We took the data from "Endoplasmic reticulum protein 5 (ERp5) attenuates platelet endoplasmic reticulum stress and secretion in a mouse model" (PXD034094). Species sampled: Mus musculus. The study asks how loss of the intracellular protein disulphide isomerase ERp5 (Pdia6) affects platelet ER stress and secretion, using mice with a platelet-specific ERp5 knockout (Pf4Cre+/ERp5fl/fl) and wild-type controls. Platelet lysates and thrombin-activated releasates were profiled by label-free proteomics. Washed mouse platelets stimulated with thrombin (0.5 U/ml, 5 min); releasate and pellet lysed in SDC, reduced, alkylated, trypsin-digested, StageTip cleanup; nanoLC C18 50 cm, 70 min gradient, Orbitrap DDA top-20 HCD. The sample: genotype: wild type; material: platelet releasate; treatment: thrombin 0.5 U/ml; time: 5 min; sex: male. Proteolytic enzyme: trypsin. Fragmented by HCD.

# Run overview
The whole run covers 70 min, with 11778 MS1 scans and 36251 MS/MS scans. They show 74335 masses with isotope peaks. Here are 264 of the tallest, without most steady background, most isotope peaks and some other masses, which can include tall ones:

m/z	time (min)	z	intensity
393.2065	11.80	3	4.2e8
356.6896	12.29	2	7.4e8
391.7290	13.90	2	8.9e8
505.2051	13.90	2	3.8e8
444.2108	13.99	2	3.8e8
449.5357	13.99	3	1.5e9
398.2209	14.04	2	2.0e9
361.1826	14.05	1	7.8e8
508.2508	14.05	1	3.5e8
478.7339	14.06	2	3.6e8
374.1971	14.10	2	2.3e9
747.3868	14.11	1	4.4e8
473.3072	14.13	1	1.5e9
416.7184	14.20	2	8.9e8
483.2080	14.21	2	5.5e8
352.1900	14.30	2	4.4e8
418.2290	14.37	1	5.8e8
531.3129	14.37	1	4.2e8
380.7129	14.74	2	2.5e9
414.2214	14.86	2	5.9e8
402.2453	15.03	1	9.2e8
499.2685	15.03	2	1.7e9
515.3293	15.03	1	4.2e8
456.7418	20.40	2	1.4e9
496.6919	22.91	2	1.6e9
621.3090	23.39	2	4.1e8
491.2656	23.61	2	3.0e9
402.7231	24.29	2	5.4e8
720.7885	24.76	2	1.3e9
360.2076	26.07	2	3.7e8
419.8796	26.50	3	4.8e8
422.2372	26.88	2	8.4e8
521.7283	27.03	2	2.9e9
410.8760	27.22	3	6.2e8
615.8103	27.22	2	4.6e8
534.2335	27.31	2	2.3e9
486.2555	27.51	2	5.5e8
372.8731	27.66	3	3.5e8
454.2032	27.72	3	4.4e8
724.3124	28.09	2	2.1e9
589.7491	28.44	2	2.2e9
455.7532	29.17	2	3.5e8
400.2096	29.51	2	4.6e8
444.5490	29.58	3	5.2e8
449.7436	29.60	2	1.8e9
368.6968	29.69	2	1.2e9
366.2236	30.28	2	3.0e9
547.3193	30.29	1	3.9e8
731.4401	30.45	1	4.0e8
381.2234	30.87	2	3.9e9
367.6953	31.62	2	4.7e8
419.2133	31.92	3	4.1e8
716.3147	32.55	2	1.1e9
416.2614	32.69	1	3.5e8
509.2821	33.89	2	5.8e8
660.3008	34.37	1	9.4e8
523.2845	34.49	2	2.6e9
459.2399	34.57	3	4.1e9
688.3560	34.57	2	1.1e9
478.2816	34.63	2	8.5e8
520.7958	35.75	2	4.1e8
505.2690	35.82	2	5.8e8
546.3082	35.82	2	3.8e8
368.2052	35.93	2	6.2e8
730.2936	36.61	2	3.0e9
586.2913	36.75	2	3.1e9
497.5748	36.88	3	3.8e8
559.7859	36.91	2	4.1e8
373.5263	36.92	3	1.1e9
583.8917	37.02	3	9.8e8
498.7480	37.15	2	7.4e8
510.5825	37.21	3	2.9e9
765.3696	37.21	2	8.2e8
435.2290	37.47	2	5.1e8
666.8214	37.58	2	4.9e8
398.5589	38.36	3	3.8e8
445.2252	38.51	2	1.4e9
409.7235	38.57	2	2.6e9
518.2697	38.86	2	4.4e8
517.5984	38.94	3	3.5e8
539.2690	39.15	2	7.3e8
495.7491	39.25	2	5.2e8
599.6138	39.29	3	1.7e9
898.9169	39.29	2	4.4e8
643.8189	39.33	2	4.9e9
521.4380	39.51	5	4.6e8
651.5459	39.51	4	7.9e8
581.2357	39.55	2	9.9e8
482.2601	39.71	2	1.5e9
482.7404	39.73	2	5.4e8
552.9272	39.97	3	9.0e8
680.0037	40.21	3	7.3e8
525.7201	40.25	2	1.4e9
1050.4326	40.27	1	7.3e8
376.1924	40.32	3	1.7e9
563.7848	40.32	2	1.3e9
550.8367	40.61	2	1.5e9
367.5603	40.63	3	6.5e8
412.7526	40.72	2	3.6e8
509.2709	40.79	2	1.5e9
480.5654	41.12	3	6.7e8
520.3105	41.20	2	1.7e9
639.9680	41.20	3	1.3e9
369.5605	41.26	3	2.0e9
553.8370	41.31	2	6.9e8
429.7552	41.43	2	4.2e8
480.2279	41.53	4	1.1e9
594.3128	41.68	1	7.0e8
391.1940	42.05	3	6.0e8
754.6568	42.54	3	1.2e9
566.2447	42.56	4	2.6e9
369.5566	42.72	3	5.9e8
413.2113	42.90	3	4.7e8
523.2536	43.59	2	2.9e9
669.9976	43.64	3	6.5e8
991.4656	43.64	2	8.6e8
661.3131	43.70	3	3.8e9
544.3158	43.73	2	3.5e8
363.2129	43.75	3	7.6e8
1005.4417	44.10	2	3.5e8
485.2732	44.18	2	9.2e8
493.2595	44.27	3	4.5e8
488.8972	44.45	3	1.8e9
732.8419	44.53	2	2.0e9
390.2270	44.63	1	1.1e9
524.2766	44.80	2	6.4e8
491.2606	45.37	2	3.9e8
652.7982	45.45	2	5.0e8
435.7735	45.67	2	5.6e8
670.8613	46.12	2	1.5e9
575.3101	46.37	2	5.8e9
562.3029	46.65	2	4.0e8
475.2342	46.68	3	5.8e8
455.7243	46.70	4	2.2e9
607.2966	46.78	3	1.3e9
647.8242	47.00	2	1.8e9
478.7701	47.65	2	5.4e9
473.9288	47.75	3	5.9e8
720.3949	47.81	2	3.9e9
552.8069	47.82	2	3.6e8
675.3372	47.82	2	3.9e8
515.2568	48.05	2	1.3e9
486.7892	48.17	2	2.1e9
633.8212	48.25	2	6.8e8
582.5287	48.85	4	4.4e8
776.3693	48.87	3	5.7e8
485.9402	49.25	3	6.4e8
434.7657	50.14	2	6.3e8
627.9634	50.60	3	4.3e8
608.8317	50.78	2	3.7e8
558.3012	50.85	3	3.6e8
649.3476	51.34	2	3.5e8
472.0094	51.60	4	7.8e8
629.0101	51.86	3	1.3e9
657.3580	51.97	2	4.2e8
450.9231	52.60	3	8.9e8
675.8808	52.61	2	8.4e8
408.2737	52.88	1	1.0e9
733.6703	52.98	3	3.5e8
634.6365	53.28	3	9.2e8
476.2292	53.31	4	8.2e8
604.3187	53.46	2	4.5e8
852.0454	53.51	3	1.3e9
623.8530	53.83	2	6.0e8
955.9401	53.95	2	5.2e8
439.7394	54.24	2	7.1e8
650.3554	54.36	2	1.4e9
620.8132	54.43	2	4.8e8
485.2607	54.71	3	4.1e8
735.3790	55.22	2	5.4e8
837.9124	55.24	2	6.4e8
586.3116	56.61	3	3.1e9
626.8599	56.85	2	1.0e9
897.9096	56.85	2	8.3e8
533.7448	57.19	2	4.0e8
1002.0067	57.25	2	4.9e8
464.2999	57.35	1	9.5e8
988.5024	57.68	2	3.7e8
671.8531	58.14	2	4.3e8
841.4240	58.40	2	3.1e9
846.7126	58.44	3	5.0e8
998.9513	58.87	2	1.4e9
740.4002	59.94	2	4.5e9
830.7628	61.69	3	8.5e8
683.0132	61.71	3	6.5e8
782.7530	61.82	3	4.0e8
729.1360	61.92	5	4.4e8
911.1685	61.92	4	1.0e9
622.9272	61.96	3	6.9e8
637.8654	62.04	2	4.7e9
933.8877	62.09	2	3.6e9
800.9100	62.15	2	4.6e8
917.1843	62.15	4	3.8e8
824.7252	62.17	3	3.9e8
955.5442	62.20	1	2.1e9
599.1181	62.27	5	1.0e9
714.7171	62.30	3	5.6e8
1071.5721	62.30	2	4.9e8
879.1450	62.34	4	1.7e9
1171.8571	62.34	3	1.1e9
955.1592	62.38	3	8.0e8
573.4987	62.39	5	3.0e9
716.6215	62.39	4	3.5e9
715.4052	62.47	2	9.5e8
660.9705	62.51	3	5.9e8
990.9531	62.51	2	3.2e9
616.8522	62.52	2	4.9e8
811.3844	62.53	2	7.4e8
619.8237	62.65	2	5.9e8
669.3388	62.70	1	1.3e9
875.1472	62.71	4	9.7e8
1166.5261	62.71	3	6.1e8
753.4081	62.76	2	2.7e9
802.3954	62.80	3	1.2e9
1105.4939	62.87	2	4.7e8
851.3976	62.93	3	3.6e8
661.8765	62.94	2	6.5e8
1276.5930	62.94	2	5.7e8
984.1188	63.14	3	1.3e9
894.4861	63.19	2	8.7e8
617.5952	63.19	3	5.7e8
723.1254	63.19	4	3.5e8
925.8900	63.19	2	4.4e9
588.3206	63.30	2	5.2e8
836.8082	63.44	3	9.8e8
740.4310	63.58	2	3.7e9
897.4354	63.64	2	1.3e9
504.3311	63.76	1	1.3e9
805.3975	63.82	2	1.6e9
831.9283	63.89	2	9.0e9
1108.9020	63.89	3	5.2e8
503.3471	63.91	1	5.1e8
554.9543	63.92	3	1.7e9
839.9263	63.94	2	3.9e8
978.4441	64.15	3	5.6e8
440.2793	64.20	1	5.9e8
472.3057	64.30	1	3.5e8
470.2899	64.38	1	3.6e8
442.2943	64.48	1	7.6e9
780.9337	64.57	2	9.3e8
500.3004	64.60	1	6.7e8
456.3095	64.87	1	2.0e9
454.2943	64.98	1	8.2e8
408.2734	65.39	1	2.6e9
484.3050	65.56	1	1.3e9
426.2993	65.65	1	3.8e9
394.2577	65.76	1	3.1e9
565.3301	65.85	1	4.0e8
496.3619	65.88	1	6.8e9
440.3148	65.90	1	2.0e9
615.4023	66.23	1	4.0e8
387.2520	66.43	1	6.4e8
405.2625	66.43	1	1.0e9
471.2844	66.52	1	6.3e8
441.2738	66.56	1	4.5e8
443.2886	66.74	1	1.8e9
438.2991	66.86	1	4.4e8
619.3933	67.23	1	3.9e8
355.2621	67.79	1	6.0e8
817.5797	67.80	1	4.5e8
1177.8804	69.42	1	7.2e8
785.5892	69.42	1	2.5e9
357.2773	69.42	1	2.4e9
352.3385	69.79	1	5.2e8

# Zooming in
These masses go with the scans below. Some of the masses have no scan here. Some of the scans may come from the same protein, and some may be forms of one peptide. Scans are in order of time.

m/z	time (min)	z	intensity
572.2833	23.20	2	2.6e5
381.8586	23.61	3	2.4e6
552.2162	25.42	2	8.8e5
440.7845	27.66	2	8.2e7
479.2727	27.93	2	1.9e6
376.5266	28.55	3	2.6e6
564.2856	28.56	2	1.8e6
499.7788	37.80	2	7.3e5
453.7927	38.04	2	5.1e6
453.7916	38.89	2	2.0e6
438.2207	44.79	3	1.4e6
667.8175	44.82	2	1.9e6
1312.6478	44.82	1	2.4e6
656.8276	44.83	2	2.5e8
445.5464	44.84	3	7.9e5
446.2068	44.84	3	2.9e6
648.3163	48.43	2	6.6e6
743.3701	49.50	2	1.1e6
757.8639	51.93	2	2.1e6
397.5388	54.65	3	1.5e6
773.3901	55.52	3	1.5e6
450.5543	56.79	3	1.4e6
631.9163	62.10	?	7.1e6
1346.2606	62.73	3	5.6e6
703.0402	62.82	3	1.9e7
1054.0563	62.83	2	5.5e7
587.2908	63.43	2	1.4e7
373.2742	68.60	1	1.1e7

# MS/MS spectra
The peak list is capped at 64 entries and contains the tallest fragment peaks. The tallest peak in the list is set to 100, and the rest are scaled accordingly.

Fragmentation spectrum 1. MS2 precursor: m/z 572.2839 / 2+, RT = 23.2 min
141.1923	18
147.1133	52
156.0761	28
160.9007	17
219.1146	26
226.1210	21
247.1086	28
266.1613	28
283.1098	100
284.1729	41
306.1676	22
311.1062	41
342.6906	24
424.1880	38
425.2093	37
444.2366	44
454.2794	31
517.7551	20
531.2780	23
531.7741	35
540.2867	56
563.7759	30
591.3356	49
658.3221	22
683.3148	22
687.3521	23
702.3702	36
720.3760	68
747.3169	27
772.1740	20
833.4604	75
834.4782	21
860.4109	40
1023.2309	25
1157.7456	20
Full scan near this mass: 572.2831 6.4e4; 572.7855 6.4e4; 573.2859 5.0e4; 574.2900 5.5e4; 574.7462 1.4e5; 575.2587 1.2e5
Top hit: M[Oxidation]YIEHGIHK, probability 99%
Source protein: Interleukin-1 receptor accessory protein (Il1rap, Q61730)
Annotated peaks:
283.11: a2
833.46: y7
720.38: y6
540.29: precursor-CH4SO++
147.11: y1
591.34: y5
284.17: y2
311.11: b2
860.41: b7
424.19: b3
702.37: y6-H2O
454.28: y4
563.78: precursor-NH3++
266.16: y2-H2O
247.11: b2-CH4SO
747.32: b6
683.31: b6-CH4SO

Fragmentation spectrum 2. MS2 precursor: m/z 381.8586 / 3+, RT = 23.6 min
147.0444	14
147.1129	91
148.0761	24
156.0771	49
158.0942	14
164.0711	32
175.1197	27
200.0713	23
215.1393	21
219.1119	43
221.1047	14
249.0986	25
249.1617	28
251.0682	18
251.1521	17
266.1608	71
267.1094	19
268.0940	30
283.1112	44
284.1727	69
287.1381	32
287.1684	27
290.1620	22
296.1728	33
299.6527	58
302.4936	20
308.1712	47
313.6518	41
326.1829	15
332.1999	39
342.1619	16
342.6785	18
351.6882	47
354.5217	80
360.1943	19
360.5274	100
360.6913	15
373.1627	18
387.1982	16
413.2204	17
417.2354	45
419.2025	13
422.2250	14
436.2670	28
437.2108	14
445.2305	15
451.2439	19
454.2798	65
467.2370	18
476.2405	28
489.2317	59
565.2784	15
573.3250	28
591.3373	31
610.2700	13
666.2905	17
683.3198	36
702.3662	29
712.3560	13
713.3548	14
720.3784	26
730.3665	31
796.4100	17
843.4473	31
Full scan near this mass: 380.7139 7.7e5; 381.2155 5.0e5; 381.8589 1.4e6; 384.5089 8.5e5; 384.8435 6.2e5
The same neutral mass as scan 1, in a different charge state and at about the same time. Shared peaks include scan 1's y1, y2, y4, y5 and y6.
Top hit: M[Oxidation]YIEHGIHK, probability 99%
Source protein: Interleukin-1 receptor accessory protein (Il1rap, Q61730)
Annotated peaks:
360.53: precursor-CH4SO+++
147.11: y1
266.16: y2-H2O
284.17: y2
454.28: y4
489.23: b4-CH4SO
351.69: y6-H2O++
308.17: int. HGI
417.24: y7++
283.11: a2
683.32: b6-CH4SO
296.17: y5++
591.34: y5
702.37: y6-H2O
436.27: y4-H2O
720.38: y6
360.19: b3-CH4SO
445.23: int. HGIH
360.69: y6++

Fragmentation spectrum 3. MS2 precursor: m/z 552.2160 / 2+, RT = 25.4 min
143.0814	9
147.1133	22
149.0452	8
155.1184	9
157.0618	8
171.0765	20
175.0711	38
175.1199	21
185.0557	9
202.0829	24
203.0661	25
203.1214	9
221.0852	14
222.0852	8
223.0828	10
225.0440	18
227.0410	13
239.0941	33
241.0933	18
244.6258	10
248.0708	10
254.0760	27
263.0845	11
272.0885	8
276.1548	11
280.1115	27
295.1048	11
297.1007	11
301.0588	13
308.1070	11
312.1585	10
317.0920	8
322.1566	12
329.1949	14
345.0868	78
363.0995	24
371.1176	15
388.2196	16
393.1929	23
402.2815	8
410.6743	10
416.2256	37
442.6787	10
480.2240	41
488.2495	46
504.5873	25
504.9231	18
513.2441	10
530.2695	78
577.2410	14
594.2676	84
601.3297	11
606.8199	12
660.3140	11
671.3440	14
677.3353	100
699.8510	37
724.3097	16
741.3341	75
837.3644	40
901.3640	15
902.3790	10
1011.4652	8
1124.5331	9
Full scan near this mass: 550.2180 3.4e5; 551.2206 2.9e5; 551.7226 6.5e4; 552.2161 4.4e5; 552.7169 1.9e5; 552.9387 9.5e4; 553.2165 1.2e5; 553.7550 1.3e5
Top hit: DSC[Carbamidomethyl]FNSAM[Oxidation]R, probability 99%
Source protein: Interleukin-1 receptor accessory protein (Il1rap, Q61730)
Annotated peaks:
677.34: y6-CH4SO
594.27: y5
345.09: b3-H2O
530.27: y5-CH4SO
741.33: y6
480.22: y4
837.36: y7-CH4SO
175.07: a2
416.23: y4-CH4SO
203.07: b2
363.10: b3
393.19: y3
175.12: y1
724.31: y6-NH3
901.36: y7
329.19: y3-CH4SO
577.24: y5-NH3
322.16: y2
442.68: y7-NH3++
185.06: b2-H2O

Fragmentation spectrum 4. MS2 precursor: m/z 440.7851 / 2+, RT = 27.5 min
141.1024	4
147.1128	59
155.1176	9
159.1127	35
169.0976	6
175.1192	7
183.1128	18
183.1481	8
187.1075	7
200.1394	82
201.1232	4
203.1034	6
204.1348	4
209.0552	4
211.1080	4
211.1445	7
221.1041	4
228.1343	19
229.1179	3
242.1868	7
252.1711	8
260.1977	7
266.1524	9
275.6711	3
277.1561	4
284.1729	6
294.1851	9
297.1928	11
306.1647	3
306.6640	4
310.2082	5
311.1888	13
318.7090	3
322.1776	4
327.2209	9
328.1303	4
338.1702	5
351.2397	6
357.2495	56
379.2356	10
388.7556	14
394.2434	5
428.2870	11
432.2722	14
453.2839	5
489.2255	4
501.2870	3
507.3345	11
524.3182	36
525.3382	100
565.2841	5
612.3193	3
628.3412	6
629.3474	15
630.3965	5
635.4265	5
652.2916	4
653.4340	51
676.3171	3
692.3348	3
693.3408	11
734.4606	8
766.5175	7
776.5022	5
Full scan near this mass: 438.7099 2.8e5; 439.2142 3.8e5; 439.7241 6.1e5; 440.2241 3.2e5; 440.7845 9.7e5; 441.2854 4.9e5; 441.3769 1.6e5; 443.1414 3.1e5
Top hit: NLKPAPIK, probability 99%
Source protein: Pregnancy zone protein (Pzp, Q61838)
Annotated peaks:
525.34: y5
200.14: a2
147.11: y1
357.25: y3
653.43: y6
524.32: b5
228.13: b2
432.27: precursor-NH3++
311.19: b6++
297.19: int. KPA
428.29: y4
379.24: int. PAPI
327.22: y6++
266.15: int. PAP
183.15: int. PI-CO
734.46: b7
211.14: int. PI
260.20: y2
242.19: y2-H2O
766.52: y7
169.10: int. PA
453.28: b4
394.24: int. KPAP
211.11: b2-NH3
141.10: int. PA-CO
318.71: y6-NH3++

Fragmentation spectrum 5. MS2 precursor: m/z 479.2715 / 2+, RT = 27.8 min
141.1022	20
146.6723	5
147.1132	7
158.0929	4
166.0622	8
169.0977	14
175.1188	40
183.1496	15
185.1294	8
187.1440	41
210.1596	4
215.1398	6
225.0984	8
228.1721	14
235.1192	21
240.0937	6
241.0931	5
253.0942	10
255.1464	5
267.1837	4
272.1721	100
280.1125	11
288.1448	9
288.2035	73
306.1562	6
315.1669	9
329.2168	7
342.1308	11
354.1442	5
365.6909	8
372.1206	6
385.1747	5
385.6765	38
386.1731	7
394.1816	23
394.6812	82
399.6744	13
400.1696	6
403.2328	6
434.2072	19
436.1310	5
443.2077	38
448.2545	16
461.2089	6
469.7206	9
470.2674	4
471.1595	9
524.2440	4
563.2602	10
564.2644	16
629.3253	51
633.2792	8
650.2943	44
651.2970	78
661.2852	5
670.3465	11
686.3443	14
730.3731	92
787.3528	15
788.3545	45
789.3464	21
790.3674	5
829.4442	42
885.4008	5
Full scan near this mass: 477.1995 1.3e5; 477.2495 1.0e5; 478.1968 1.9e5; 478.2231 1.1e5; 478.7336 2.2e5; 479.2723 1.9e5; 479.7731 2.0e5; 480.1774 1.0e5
Top hit: KVTPEDLR, probability 99%
Source protein: Interleukin-1 receptor accessory protein (Il1rap, Q61730)
Annotated peaks:
730.37: y6
288.20: y2
629.33: y5
829.44: y7
175.12: y1
228.17: b2
342.13: int. PED
670.35: b6
315.17: y5++
365.69: y6++
329.22: b3
403.23: y3
158.09: y1-NH3
210.16: b2-H2O
470.27: precursor-H2O++

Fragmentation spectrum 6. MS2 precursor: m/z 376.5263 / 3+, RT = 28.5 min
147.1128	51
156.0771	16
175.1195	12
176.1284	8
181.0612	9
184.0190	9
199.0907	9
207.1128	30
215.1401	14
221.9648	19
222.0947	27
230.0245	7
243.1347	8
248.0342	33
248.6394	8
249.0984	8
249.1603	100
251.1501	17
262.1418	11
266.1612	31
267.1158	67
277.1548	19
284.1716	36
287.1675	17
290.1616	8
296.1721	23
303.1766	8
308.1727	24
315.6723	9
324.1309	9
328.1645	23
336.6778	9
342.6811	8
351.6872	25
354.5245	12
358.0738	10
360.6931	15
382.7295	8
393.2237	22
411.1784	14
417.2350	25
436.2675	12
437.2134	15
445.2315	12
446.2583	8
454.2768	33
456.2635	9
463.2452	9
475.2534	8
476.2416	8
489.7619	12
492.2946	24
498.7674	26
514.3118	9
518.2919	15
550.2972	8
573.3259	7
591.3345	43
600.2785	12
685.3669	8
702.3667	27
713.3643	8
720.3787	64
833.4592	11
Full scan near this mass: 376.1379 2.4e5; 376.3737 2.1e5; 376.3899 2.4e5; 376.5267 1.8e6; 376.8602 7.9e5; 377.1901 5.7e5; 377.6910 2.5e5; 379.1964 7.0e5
Relative to scan 1, the neutral mass is about 16.00 Da lighter. Shared peaks include scan 1's y1, y2, y4, y5, y6 and y7.
Top hit: MYIEHGIHK, probability 99%
Source protein: Interleukin-1 receptor accessory protein (Il1rap, Q61730)
Annotated peaks:
267.12: a2
720.38: y6
147.11: y1
591.33: y5
284.17: y2
454.28: y4
266.16: y2-H2O
702.37: y6-H2O
498.77: y8++
351.69: y6-H2O++
417.24: y7++
308.17: int. HGI
296.17: y5++
437.21: int. IEHG
360.69: y6++
445.23: int. HGIH
436.27: y4-H2O
489.76: y8-H2O++
833.46: y7
324.13: int. EHG

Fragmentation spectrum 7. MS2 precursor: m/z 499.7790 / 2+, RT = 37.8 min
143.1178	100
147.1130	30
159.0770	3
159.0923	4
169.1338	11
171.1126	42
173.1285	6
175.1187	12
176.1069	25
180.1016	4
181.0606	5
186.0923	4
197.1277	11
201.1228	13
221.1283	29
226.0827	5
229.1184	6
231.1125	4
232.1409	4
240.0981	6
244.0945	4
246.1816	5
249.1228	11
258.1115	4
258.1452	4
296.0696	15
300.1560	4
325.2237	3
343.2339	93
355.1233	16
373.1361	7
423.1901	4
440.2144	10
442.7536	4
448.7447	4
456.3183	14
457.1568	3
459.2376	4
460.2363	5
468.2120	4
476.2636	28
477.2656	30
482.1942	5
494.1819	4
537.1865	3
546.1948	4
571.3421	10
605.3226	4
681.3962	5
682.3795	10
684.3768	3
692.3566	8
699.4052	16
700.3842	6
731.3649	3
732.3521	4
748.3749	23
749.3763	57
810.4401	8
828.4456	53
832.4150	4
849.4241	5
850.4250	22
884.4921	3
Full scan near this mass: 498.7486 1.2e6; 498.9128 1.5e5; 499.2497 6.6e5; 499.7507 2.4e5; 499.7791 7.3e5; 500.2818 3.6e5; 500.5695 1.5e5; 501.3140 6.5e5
Top hit: AVEQDIPVK, probability 99%
Source protein: Pregnancy zone protein (Pzp, Q61838)
Annotated peaks:
143.12: a2
343.23: y3
828.45: y7
171.11: b2
147.11: y1
699.41: y6
355.12: int. EQD-H2O
456.32: y4
201.12: int. VE-CO
169.13: int. PV-CO
197.13: int. PV
571.34: y5
682.38: y6-NH3
810.44: y7-H2O
373.14: int. EQD
229.12: int. VE
246.18: y2
681.40: y6-H2O
300.16: b3
244.09: int. QD
325.22: y3-H2O

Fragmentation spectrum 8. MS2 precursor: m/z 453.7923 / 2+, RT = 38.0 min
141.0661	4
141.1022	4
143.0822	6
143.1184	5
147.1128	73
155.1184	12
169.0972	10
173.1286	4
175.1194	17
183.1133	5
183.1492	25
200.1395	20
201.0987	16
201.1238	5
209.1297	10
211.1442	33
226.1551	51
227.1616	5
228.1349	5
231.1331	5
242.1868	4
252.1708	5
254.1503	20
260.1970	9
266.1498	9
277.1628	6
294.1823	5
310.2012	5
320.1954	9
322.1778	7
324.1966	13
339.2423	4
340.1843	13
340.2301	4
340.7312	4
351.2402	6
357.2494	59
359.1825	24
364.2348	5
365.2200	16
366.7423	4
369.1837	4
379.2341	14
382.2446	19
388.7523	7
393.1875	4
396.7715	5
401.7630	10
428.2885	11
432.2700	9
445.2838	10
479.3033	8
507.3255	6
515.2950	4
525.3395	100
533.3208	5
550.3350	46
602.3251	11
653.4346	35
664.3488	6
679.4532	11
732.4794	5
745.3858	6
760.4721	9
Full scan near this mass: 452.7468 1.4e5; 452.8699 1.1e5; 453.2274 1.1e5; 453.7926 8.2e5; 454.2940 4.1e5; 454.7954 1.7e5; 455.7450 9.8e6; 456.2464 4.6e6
Relative to scan 4, this peptide measures about 26.01 Da heavier. Shared peaks include that scan's y1, y2, y3, y4, y5 and y6. Shifted by that mass, divided by the ion's charge: scan 4's b2 to 254.15, b5 to 550.34, b6++ to 324.20, b7 to 760.47.
Top hit: [Delta:H(2)C(2)]-NLKPAPIK, probability 85%
Source protein: Pregnancy zone protein (Pzp, Q61838)
Annotated peaks:
525.34: y5
147.11: y1
357.25: y3
226.16: a2
550.34: b5
653.43: y6
211.14: int. PI
183.15: int. PI-CO
254.15: b2
382.24: b3
365.22: b3-NH3
379.23: int. PAPI
324.20: b6++
428.29: y4
445.28: precursor-NH3++
169.10: int. PA
266.15: int. PAP
760.47: b7
260.20: y2
364.23: b3-H2O
732.48: a7
242.19: y2-H2O
141.07: b1
141.10: int. PA-CO

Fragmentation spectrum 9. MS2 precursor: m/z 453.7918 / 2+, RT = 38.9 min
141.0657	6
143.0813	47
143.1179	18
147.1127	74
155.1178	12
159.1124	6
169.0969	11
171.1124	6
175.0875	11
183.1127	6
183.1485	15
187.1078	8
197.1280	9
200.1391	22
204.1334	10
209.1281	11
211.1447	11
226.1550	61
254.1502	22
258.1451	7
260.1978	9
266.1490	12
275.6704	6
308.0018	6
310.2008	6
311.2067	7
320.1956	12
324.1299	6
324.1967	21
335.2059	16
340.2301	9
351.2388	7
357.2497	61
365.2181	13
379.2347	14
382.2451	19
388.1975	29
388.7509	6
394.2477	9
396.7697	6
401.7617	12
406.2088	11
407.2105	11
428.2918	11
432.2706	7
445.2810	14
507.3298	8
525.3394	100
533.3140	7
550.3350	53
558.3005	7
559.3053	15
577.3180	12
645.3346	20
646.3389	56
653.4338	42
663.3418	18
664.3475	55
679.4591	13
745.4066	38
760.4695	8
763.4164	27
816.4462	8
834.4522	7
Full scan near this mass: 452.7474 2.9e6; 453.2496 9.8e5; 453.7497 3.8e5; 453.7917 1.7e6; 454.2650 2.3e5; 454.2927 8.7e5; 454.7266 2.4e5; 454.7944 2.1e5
Same precursor as scan 8. The peaks in common include scan 8's b5, b6++, b7, y1, y2, y3, y5 and y6.
Top hit: [Delta:H(2)C(2)]-NLKPAPIK, probability 70%
Source protein: Pregnancy zone protein (Pzp, Q61838), if the peptide is right
Annotated peaks:
525.34: y5
147.11: y1
357.25: y3
226.16: a2
550.34: b5
653.43: y6
254.15: b2
324.20: b6++
382.25: b3
183.15: int. PI-CO
445.28: precursor-NH3++
379.23: int. PAPI
365.22: b3-NH3
266.15: int. PAP
169.10: int. PA
211.14: int. PI
394.25: int. KPAP
260.20: y2
760.47: b7
141.07: b1
275.67: b5++

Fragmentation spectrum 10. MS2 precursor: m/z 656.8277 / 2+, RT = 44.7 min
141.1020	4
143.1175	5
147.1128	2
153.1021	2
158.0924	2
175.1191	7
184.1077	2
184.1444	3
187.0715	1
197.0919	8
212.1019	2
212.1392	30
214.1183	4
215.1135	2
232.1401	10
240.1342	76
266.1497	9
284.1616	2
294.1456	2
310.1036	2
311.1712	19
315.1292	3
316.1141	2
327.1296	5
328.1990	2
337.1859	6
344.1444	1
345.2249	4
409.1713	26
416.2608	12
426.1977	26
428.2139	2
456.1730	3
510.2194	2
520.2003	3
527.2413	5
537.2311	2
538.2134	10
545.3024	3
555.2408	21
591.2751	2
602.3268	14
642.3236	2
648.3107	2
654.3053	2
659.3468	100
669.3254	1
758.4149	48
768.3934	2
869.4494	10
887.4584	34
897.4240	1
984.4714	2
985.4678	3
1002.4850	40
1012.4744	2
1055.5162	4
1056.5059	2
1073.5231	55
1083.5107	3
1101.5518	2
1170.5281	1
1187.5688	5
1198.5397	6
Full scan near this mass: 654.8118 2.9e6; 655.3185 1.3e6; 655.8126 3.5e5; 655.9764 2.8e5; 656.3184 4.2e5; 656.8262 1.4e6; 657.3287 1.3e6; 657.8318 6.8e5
Top hit: VNPDEVGGEALGR, probability 99%
Source protein: Hemoglobin subunit beta-2 (Hbb-b2, P02089) (or a close relative)
Annotated peaks:
659.35: y7
758.41: y8
1002.49: y10
887.46: y9
426.20: b4
409.17: b4-NH3
555.24: b5
311.17: b3
602.33: y6
416.26: y4
538.21: b5-NH3
869.45: y9-H2O
232.14: y2
197.09: b2-NH3
175.12: y1
327.13: int. NPD
345.22: y3
214.12: b2
545.30: y5
456.17: int. NPDE
985.47: y10-H2O isotope
315.13: int. GGEA
642.32: y7-NH3
212.10: int. NP
984.47: y10-H2O
294.15: b3-NH3
328.20: y3-NH3
537.23: b5-H2O
654.31: b6
184.11: int. NP-CO
215.11: y2-NH3
158.09: y1-NH3
648.31: precursor-NH3++
344.14: int. DEV
187.07: int. GE

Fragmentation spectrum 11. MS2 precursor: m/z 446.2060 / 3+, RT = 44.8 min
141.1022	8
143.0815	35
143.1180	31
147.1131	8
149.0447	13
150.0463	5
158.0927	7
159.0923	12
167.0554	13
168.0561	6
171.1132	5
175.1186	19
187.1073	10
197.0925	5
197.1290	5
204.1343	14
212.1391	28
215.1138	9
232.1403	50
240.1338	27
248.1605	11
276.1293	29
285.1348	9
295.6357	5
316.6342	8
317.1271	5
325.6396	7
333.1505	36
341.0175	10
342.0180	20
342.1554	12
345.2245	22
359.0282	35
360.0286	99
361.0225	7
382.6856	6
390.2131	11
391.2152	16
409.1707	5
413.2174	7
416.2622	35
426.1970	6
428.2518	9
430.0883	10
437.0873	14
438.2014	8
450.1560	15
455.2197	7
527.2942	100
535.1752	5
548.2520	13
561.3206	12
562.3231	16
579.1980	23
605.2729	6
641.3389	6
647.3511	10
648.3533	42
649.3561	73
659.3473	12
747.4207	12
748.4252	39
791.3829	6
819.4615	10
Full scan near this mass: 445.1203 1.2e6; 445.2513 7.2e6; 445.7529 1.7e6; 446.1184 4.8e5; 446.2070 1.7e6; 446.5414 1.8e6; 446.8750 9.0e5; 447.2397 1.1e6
Relative to scan 10, the neutral mass is about 23.96 Da heavier. Recurring here: that scan's y1, y2, y3, y4 and y7. Moved by the same mass: scan 10's b4 to 450.16, b5 to 579.20.
Top hit: VNPDEVGGEALGR with an aluminium ion in place of three protons (+23.958 Da); the site is not settled, probability 90%
Source protein: Hemoglobin subunit beta-2 (Hbb-b2, P02089) (or a close relative)
Annotated peaks:
527.29: y5-H2O
232.14: y2
416.26: y4
579.20: b5
345.22: y3
175.12: y1
450.16: b4
659.35: y7
215.11: y2-NH3
158.09: y1-NH3
641.34: y7-H2O
197.09: b2-NH3

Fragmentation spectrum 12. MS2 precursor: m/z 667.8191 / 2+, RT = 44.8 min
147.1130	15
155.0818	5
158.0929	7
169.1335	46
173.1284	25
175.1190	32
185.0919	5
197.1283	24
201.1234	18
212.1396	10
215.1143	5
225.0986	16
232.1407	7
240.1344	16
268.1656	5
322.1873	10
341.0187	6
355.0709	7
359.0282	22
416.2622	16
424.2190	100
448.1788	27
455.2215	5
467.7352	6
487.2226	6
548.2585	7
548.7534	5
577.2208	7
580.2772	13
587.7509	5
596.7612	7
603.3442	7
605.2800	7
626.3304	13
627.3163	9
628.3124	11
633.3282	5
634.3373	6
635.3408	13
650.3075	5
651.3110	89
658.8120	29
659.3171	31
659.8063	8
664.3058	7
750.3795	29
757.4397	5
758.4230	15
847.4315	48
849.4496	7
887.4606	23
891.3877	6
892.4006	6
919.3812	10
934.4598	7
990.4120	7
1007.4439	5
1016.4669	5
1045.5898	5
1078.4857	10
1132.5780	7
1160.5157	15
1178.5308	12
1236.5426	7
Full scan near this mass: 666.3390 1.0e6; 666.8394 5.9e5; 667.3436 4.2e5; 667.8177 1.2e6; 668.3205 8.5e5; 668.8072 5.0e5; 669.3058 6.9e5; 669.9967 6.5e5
Compared with scan 10, the neutral mass is about 21.98 Da heavier. The peaks in common include scan 10's y1, y2, y4, y8 and y9. Shifted by that mass: scan 10's b4 to 448.18, b5 to 577.22.
Top hit: VNPDEVGGEALGR with a sodium ion in place of a proton (+21.982 Da) (unlocalised), probability 85%
Source protein: Hemoglobin subunit beta-2 (Hbb-b2, P02089) (or a close relative)
Annotated peaks:
175.12: y1
659.32: precursor-NH3++
658.81: precursor-H2O++
448.18: b4
887.46: y9
416.26: y4
758.42: y8
1160.52: b12
919.38: b9
577.22: b5
232.14: y2
990.41: b10
158.09: y1-NH3
891.39: a9
215.11: y2-NH3
1007.44: y10-NH3

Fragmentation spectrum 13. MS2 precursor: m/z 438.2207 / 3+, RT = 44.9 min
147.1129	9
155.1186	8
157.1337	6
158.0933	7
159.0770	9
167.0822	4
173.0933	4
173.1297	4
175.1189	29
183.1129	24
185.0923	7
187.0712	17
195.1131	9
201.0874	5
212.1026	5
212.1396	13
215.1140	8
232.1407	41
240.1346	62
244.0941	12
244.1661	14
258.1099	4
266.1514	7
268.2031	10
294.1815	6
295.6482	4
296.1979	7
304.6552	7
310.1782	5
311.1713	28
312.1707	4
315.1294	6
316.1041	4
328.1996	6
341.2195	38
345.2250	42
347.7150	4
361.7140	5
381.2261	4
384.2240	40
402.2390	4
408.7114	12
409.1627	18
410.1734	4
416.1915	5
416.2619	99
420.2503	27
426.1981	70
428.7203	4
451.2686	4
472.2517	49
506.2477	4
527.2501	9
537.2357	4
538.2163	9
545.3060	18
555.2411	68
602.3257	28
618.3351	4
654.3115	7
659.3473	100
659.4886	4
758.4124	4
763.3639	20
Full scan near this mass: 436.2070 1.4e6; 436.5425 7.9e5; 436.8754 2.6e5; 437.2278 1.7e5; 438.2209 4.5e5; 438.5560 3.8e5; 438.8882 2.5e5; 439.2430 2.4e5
The same neutral mass as scan 10, in a different charge state and at about the same time. The peaks in common include that scan's y1, y2, y3, y4, y5, y6, y7 and y8.
Top hit: VNPDEVGGEALGR, probability 99%
Source protein: Hemoglobin subunit beta-2 (Hbb-b2, P02089) (or a close relative)
Annotated peaks:
659.35: y7
416.26: y4
426.20: b4
555.24: b5
345.23: y3
232.14: y2
175.12: y1
602.33: y6
311.17: b3
545.31: y5
187.07: int. GE
244.09: int. GGE
527.25: a5
159.08: int. GE-CO
538.22: b5-NH3
215.11: y2-NH3
158.09: y1-NH3
654.31: b6
315.13: int. GGEA
328.20: y3-NH3
212.10: int. NP
201.09: int. EA
758.41: y8
258.11: int. GEA
173.09: int. EA-CO
537.24: b5-H2O

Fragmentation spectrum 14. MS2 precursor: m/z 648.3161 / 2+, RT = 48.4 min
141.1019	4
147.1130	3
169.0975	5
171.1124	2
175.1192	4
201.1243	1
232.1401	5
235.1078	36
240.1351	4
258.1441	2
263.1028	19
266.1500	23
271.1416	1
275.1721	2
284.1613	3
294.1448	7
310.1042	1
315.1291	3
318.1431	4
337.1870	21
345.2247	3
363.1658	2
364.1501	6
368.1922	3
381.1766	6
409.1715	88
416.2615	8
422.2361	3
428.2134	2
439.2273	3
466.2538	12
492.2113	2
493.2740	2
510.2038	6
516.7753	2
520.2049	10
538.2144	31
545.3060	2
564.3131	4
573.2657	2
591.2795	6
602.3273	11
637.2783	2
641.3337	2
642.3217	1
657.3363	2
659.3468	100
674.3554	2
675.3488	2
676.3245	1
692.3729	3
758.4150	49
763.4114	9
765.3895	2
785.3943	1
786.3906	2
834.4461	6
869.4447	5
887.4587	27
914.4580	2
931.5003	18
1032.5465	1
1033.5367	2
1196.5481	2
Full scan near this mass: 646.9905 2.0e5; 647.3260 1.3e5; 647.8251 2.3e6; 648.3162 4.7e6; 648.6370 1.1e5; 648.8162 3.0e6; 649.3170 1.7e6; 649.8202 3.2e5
Compared with scan 13, the neutral mass is about 17.02 Da lighter. Shared peaks include that scan's y1, y2, y3, y4, y5, y6, y7 and y8. Shifted by that mass: scan 13's b3 to 294.14, b4 to 409.17, b5 to 538.21, b6 to 637.28.
Top hit: VN[Ammonia-loss]PDEVGGEALGR, probability 70%
Source protein: Hemoglobin subunit beta-2 (Hbb-b2, P02089) (or a close relative), if the peptide is right
Annotated peaks:
659.35: y7
409.17: b4
758.42: y8
538.21: b5
887.46: y9
266.15: a3
602.33: y6
520.20: b5-H2O
416.26: y4
294.14: b3
381.18: a4
232.14: y2
869.44: y9-H2O
169.10: a2
175.12: y1
315.13: int. GGEA
345.22: y3
641.33: y7-H2O
545.31: y5
1196.55: y12
171.11: int. LG
637.28: b6
310.10: int. N[Ammonia-loss]PD
642.32: y7-NH3

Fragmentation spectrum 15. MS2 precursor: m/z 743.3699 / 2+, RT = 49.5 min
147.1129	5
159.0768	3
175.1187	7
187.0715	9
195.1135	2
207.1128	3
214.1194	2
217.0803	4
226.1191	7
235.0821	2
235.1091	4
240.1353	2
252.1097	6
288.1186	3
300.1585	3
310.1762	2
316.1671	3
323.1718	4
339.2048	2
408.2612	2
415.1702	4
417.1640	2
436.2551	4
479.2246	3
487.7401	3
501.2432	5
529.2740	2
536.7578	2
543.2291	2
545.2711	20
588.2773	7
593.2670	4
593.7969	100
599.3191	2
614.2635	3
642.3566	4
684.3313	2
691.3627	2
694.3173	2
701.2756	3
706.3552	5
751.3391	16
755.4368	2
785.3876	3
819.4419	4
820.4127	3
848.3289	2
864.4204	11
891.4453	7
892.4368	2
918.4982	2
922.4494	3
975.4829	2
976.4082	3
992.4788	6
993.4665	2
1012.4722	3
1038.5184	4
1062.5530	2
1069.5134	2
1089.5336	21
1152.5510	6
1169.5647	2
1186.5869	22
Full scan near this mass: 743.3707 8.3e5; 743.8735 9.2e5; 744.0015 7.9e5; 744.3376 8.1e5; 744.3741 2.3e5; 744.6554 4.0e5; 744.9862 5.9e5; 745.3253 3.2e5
Top hit: DALPPQIYSPNDR, probability 99%
Source protein: Interleukin-1 receptor accessory protein (Il1rap, Q61730)
Annotated peaks:
593.80: y10++
1186.59: y10
1089.53: y9
545.27: y9++
751.34: y6
864.42: y7
187.07: b2
175.12: y1
226.12: int. PQ
588.28: y5
992.48: y8
501.24: y4
436.26: int. LPPQ
323.17: int. PPQ
300.16: b3
487.74: y8-H2O++
159.08: a2
339.20: int. PQI
536.76: y9-NH3++
195.11: int. PP
599.32: int. PPQIY
1169.56: y10-NH3

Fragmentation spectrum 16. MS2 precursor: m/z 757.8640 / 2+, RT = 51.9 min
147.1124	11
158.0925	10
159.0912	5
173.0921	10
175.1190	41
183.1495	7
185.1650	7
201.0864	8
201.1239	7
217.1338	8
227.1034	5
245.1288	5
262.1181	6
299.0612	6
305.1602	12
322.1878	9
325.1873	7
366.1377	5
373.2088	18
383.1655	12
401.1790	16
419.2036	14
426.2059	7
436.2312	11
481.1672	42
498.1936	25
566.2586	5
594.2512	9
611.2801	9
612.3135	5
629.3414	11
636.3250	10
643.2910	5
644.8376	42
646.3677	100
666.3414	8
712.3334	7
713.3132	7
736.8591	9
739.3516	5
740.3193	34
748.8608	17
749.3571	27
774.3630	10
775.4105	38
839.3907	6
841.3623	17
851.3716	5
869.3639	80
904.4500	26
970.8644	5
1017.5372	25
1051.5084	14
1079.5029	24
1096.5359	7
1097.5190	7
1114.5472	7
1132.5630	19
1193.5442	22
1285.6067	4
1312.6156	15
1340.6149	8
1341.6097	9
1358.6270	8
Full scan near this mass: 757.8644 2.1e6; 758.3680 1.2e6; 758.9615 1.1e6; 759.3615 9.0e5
Top hit: [Gln->pyro-Glu]-QDRDLEEPINFR, probability 99%
Source protein: Interleukin-1 receptor accessory protein (Il1rap, Q61730)
Annotated peaks:
646.37: y5
869.36: b7
644.84: y10++
481.17: b4-NH3
175.12: y1
775.41: y6
740.32: b6
749.36: precursor-NH3++
904.45: y7
1017.54: y8
498.19: b4
1079.50: b9
1193.54: b10
1132.56: y9
748.86: precursor-H2O++
1312.62: a11
419.20: y3-NH3
1051.51: a9
383.17: b3
305.16: y2-NH3
436.23: y3
629.34: y5-NH3
636.33: y10-NH3++
158.09: y1-NH3
594.25: b5-NH3
1341.61: b11 isotope
322.19: y2
611.28: b5
1340.61: b11
325.19: int. PIN
1114.55: y9-H2O
262.12: int. NF
227.10: int. EP
366.14: b3-NH3

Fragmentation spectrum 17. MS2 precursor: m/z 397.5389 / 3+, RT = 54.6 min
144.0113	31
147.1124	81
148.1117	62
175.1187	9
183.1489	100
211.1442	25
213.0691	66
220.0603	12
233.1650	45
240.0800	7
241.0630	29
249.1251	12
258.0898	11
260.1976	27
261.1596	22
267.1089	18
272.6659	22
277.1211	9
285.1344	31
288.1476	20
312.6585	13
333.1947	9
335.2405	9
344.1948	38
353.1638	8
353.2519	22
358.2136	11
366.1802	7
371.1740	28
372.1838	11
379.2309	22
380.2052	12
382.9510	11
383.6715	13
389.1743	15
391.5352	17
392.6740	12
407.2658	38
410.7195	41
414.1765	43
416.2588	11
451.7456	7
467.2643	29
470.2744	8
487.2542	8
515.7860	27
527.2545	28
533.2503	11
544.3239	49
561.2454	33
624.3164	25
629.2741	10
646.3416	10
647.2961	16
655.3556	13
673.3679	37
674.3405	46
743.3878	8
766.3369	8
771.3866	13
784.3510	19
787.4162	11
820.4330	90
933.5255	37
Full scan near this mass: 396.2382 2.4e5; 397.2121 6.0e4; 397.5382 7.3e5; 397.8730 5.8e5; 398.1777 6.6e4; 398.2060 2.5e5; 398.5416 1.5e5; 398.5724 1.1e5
Top hit: C[Carbamidomethyl]PLFEHFLK, probability 99%
Source protein: Interleukin-1 receptor accessory protein (Il1rap, Q61730)
Annotated peaks:
183.15: int. PL-CO
820.43: y6
147.11: y1
544.32: y4
233.17: int. LF-CO
414.18: int. FEH
410.72: y6++
344.19: y8+++
407.27: y3
933.53: y7
673.37: y5
561.25: int. FEHF
285.13: int. HF
467.26: y7++
371.17: b3
515.79: y8++
260.20: y2
211.14: int. PL
624.32: int. PLFEH
272.67: y4++
261.16: int. LF
784.35: b6
267.11: int. EH
391.54: precursor-H2O+++
647.30: b5
655.36: y5-H2O
771.39: int. PLFEHF
383.67: b6-H2O++
392.67: b6++
258.09: b2
358.21: int. PLF
629.27: b5-H2O
766.34: b6-H2O
487.25: int. PLFE
353.16: b3-H2O
240.08: b2-H2O

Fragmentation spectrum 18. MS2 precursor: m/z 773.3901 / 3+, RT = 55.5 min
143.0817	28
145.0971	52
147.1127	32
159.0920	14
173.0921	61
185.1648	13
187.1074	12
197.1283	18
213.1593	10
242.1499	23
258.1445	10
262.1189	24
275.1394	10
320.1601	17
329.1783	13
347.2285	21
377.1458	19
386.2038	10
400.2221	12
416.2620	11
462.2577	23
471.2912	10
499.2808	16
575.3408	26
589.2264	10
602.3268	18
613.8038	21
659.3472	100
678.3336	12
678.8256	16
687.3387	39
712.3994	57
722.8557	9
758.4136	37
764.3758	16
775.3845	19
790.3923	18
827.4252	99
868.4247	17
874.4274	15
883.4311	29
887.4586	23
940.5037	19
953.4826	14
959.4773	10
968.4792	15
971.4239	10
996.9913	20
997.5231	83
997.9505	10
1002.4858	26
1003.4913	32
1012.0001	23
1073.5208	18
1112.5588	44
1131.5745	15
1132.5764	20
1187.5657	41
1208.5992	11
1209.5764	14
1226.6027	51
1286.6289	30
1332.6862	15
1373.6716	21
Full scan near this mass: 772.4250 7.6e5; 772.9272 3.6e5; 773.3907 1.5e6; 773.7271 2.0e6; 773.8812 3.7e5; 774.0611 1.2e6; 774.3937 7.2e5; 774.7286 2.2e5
Top hit: SAVSC[Carbamidomethyl]LWAKVNPDEVGGEALGR picked at isotope +3, probability 90%
Source protein: Hemoglobin subunit beta-2 (Hbb-b2, P02089) (or a close relative)
Annotated peaks:
659.35: y7
758.41: y8
1003.49: y10 isotope
1002.49: y10
887.46: y9
602.33: y6
159.09: imm. W
416.26: y4
258.14: b3

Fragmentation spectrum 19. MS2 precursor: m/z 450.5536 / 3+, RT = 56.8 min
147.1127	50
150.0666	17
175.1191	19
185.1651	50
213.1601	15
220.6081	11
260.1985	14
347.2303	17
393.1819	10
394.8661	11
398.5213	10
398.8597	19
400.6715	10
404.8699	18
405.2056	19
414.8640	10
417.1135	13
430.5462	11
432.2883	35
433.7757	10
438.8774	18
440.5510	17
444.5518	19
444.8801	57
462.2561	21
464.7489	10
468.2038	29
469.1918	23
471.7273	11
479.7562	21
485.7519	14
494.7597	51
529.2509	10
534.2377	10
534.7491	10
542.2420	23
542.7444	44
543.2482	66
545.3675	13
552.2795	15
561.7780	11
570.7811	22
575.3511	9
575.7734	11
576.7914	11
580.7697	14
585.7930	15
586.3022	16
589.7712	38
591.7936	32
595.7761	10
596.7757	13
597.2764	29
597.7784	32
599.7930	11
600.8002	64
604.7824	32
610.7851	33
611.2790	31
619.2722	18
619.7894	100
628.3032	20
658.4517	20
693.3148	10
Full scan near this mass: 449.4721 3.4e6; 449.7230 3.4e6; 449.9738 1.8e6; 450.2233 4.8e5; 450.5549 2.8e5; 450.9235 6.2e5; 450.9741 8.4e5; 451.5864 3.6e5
Top hit: no peptide assigned

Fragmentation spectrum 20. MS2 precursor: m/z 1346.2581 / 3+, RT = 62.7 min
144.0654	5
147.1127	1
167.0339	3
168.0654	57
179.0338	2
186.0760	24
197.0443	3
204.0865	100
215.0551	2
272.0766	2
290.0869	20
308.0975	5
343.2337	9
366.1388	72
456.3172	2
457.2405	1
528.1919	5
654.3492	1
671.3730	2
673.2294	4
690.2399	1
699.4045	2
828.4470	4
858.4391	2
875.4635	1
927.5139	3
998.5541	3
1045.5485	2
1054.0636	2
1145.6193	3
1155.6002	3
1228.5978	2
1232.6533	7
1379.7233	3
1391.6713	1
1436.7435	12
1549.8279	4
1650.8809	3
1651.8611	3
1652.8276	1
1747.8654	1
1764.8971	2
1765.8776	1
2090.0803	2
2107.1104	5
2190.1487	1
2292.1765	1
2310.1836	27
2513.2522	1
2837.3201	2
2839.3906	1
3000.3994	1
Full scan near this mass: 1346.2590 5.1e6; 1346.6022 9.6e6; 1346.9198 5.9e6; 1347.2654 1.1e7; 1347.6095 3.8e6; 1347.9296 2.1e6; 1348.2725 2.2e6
Top hit: LTN[Glycan:HexNAc4Hex5NeuGc1]QTLGFSFAVEQDIPVK, probability 90%
Source protein: Pregnancy zone protein (Pzp, Q61838)
Annotated peaks:
204.09: HexNAc
366.14: HexHexNAc
168.07: HexNAc-2H2O
2310.18: Y1
186.08: HexNAc-H2O
290.09: NeuGc-H2O
1436.74: y13
343.23: y3
1232.65: y11
528.19: Hex2HexNAc
2107.11: Y0
308.10: NeuGc
144.07: HexNAc fragment
828.45: y7
1549.83: y14
998.55: y9
1650.88: y15
1379.72: y12
927.51: y8
1155.60: Y1++
1145.62: y10
1054.06: Y0++
456.32: y4
858.44: b8-NH3
699.40: y6
671.37: b6
1764.90: b16
875.46: b8
654.35: b6-NH3
457.24: b4
147.11: y1
1747.87: b16-NH3
2513.25: Y2

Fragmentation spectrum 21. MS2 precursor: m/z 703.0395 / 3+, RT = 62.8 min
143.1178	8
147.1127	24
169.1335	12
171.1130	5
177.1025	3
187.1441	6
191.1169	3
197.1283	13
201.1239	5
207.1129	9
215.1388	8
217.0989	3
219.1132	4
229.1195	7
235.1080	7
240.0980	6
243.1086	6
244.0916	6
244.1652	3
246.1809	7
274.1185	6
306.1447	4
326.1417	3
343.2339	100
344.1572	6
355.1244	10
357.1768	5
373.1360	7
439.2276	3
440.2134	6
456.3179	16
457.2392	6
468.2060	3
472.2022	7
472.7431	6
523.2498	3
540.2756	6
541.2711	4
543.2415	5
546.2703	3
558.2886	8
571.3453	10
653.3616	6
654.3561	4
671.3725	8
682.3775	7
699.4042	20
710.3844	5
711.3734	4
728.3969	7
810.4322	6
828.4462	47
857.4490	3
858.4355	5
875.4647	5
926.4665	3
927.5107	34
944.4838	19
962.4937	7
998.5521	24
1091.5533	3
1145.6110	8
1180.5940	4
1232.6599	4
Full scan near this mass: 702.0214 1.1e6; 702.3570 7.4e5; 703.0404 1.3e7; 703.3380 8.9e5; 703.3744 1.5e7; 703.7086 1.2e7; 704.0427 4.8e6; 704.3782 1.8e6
Relative to scan 7, the neutral mass is about 1108.55 Da heavier. Shared peaks include scan 7's y1, y2, y3, y4, y5, y6 and y7.
Top hit: LTNQTLGFSFAVEQDIPVK, probability 99%
Source protein: Pregnancy zone protein (Pzp, Q61838)
Annotated peaks:
343.23: y3
828.45: y7
927.51: y8
998.55: y9
147.11: y1
699.40: y6
944.48: b9-H2O
456.32: y4
197.13: b2-H2O
355.12: int. EQD-H2O
571.35: y5
207.11: int. FS-CO
1145.61: y10
671.37: b6
143.12: int. LG-CO
215.14: b2
558.29: b5
472.20: int. VEQD
682.38: y6-NH3
962.49: b9
246.18: y2
235.11: int. FS
728.40: b7
373.14: int. EQD
229.12: int. VE
653.36: b6-H2O
243.11: int. NQ
810.43: y7-H2O
540.28: b5-H2O
187.14: a2
344.16: int. TNQ
244.09: int. QD
440.21: b4-NH3
457.24: b4
171.11: int. LG
875.46: b8
201.12: int. VE-CO
357.18: int. VEQ
710.38: b7-H2O
858.44: b8-NH3
711.37: b7-NH3
219.11: int. FA
1232.66: y11
306.14: int. SFA
1180.59: b11
857.45: b8-H2O
439.23: b4-H2O
1091.55: b10-H2O
191.12: int. FA-CO
217.10: int. FS-H2O

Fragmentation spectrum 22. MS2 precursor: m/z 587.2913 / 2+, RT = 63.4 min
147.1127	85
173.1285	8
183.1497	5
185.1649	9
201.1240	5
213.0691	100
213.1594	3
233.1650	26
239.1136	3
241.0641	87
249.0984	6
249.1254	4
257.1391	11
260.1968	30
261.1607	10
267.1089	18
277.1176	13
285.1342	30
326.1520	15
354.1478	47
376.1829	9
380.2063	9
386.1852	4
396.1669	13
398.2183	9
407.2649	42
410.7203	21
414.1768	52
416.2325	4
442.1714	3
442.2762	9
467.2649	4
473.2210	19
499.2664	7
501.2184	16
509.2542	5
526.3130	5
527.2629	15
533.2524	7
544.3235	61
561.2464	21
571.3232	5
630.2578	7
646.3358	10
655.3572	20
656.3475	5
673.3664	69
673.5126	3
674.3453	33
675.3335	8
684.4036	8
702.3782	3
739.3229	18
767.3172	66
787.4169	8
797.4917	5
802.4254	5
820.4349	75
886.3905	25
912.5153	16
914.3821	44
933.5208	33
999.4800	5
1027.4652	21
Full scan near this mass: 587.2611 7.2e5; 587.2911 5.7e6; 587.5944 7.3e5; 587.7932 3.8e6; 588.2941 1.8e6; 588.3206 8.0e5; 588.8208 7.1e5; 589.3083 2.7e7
Relative to scan 17, this peptide measures about 17.03 Da lighter. Shared peaks include that scan's y2, y3, y4, y5, y6, y6++, y7 and y7++. Moved by the same mass: scan 17's b2 to 241.06, b3 to 354.15, b5 to 630.26, b6 to 767.32.
Top hit: C[Pyro-carbamidomethyl]PLFEHFLK, probability 75%
Source protein: Interleukin-1 receptor accessory protein (Il1rap, Q61730), if the peptide is right
Annotated peaks:
213.07: a2
241.06: b2
147.11: y1
820.43: y6
673.37: y5
767.32: b6
544.32: y4
414.18: int. FEH
354.15: b3
914.38: b7
407.26: y3
933.52: y7
285.13: int. HF
260.20: y2
233.17: int. LF-CO
886.39: a7
561.25: int. FEHF
1027.47: b8
410.72: y6++
655.36: y5-H2O
473.22: a4
739.32: a6
267.11: int. EH
501.22: b4
326.15: a3
527.26: int. LFEH
396.17: int. FEH-H2O
277.12: int. FE
257.14: int. HF-CO
261.16: int. LF
398.22: int. HFL
630.26: b5
249.10: int. EH-H2O
802.43: y6-H2O
999.48: a8
526.31: y4-H2O
467.26: y7++
249.13: int. FE-CO
239.11: int. EH-CO

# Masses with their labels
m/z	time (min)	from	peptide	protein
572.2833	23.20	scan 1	M[Oxidation]YIEHGIHK	Il1rap
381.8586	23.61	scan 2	M[Oxidation]YIEHGIHK	Il1rap
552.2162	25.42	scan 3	DSC[Carbamidomethyl]FNSAM[Oxidation]R	Il1rap
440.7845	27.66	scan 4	NLKPAPIK	Pzp
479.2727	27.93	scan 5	KVTPEDLR	Il1rap
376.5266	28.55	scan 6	MYIEHGIHK	Il1rap
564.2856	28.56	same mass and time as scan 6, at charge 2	MYIEHGIHK	Il1rap
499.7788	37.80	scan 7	AVEQDIPVK	Pzp
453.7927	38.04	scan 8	[Delta:H(2)C(2)]-NLKPAPIK	Pzp
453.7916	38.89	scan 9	[Delta:H(2)C(2)]-NLKPAPIK (uncertain)	Pzp, if the peptide is right
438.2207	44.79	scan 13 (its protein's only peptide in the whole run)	VNPDEVGGEALGR	Hbb-b2 (or a close relative) (rests on one peptide)
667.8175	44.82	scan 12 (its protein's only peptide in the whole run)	VNPDEVGGEALGR + a sodium ion in place of a proton (+21.982 Da) (site open)	Hbb-b2 (or a close relative) (rests on one peptide)
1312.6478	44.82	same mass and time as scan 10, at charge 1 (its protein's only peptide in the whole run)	VNPDEVGGEALGR	Hbb-b2 (or a close relative) (rests on one peptide)
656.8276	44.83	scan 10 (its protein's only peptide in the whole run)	VNPDEVGGEALGR	Hbb-b2 (or a close relative) (rests on one peptide)
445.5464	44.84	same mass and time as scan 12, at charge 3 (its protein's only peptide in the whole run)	VNPDEVGGEALGR + a sodium ion in place of a proton (+21.982 Da) (site open)	Hbb-b2 (or a close relative) (rests on one peptide)
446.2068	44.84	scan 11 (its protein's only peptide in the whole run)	VNPDEVGGEALGR + an aluminium ion in place of three protons (+23.958 Da) (site open)	Hbb-b2 (or a close relative) (rests on one peptide)
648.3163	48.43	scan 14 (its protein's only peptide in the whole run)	VN[Ammonia-loss]PDEVGGEALGR (uncertain)	Hbb-b2 (or a close relative), if the peptide is right (rests on one peptide)
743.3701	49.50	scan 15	DALPPQIYSPNDR	Il1rap
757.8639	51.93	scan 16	[Gln->pyro-Glu]-QDRDLEEPINFR	Il1rap
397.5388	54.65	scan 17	C[Carbamidomethyl]PLFEHFLK	Il1rap
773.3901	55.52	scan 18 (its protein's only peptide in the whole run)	SAVSC[Carbamidomethyl]LWAKVNPDEVGGEALGR picked at isotope +3	Hbb-b2 (or a close relative) (rests on one peptide)
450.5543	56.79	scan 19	unlabelled	-
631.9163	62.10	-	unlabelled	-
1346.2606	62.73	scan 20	LTN[Glycan:HexNAc4Hex5NeuGc1]QTLGFSFAVEQDIPVK	Pzp
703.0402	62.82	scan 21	LTNQTLGFSFAVEQDIPVK	Pzp
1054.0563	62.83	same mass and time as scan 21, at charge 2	LTNQTLGFSFAVEQDIPVK	Pzp
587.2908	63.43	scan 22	C[Pyro-carbamidomethyl]PLFEHFLK (uncertain)	Il1rap, if the peptide is right
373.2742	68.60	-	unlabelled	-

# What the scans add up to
- Scans 1, 2, 3, 5, 6, 15, 16 and 17: 6 peptides of Interleukin-1 receptor accessory protein (Il1rap, Q61730). These scans cover residues 47-55, 75-86, 135-143, 149-157, 239-251 and 320-327 of its 570 residues. Scan 22 may belong here too.
- Scans 4, 7, 8, 20 and 21: 3 peptides of Pregnancy zone protein (Pzp, Q61838). These scans cover residues 1441-1467 of its 1495 residues. Scan 9 may belong here too.
- Scans 10, 11, 12, 13 and 18: 2 peptides of Hemoglobin subunit beta-2 (Hbb-b2, P02089). These scans cover residues 10-31 of its 147 residues. Scan 14 may belong here too.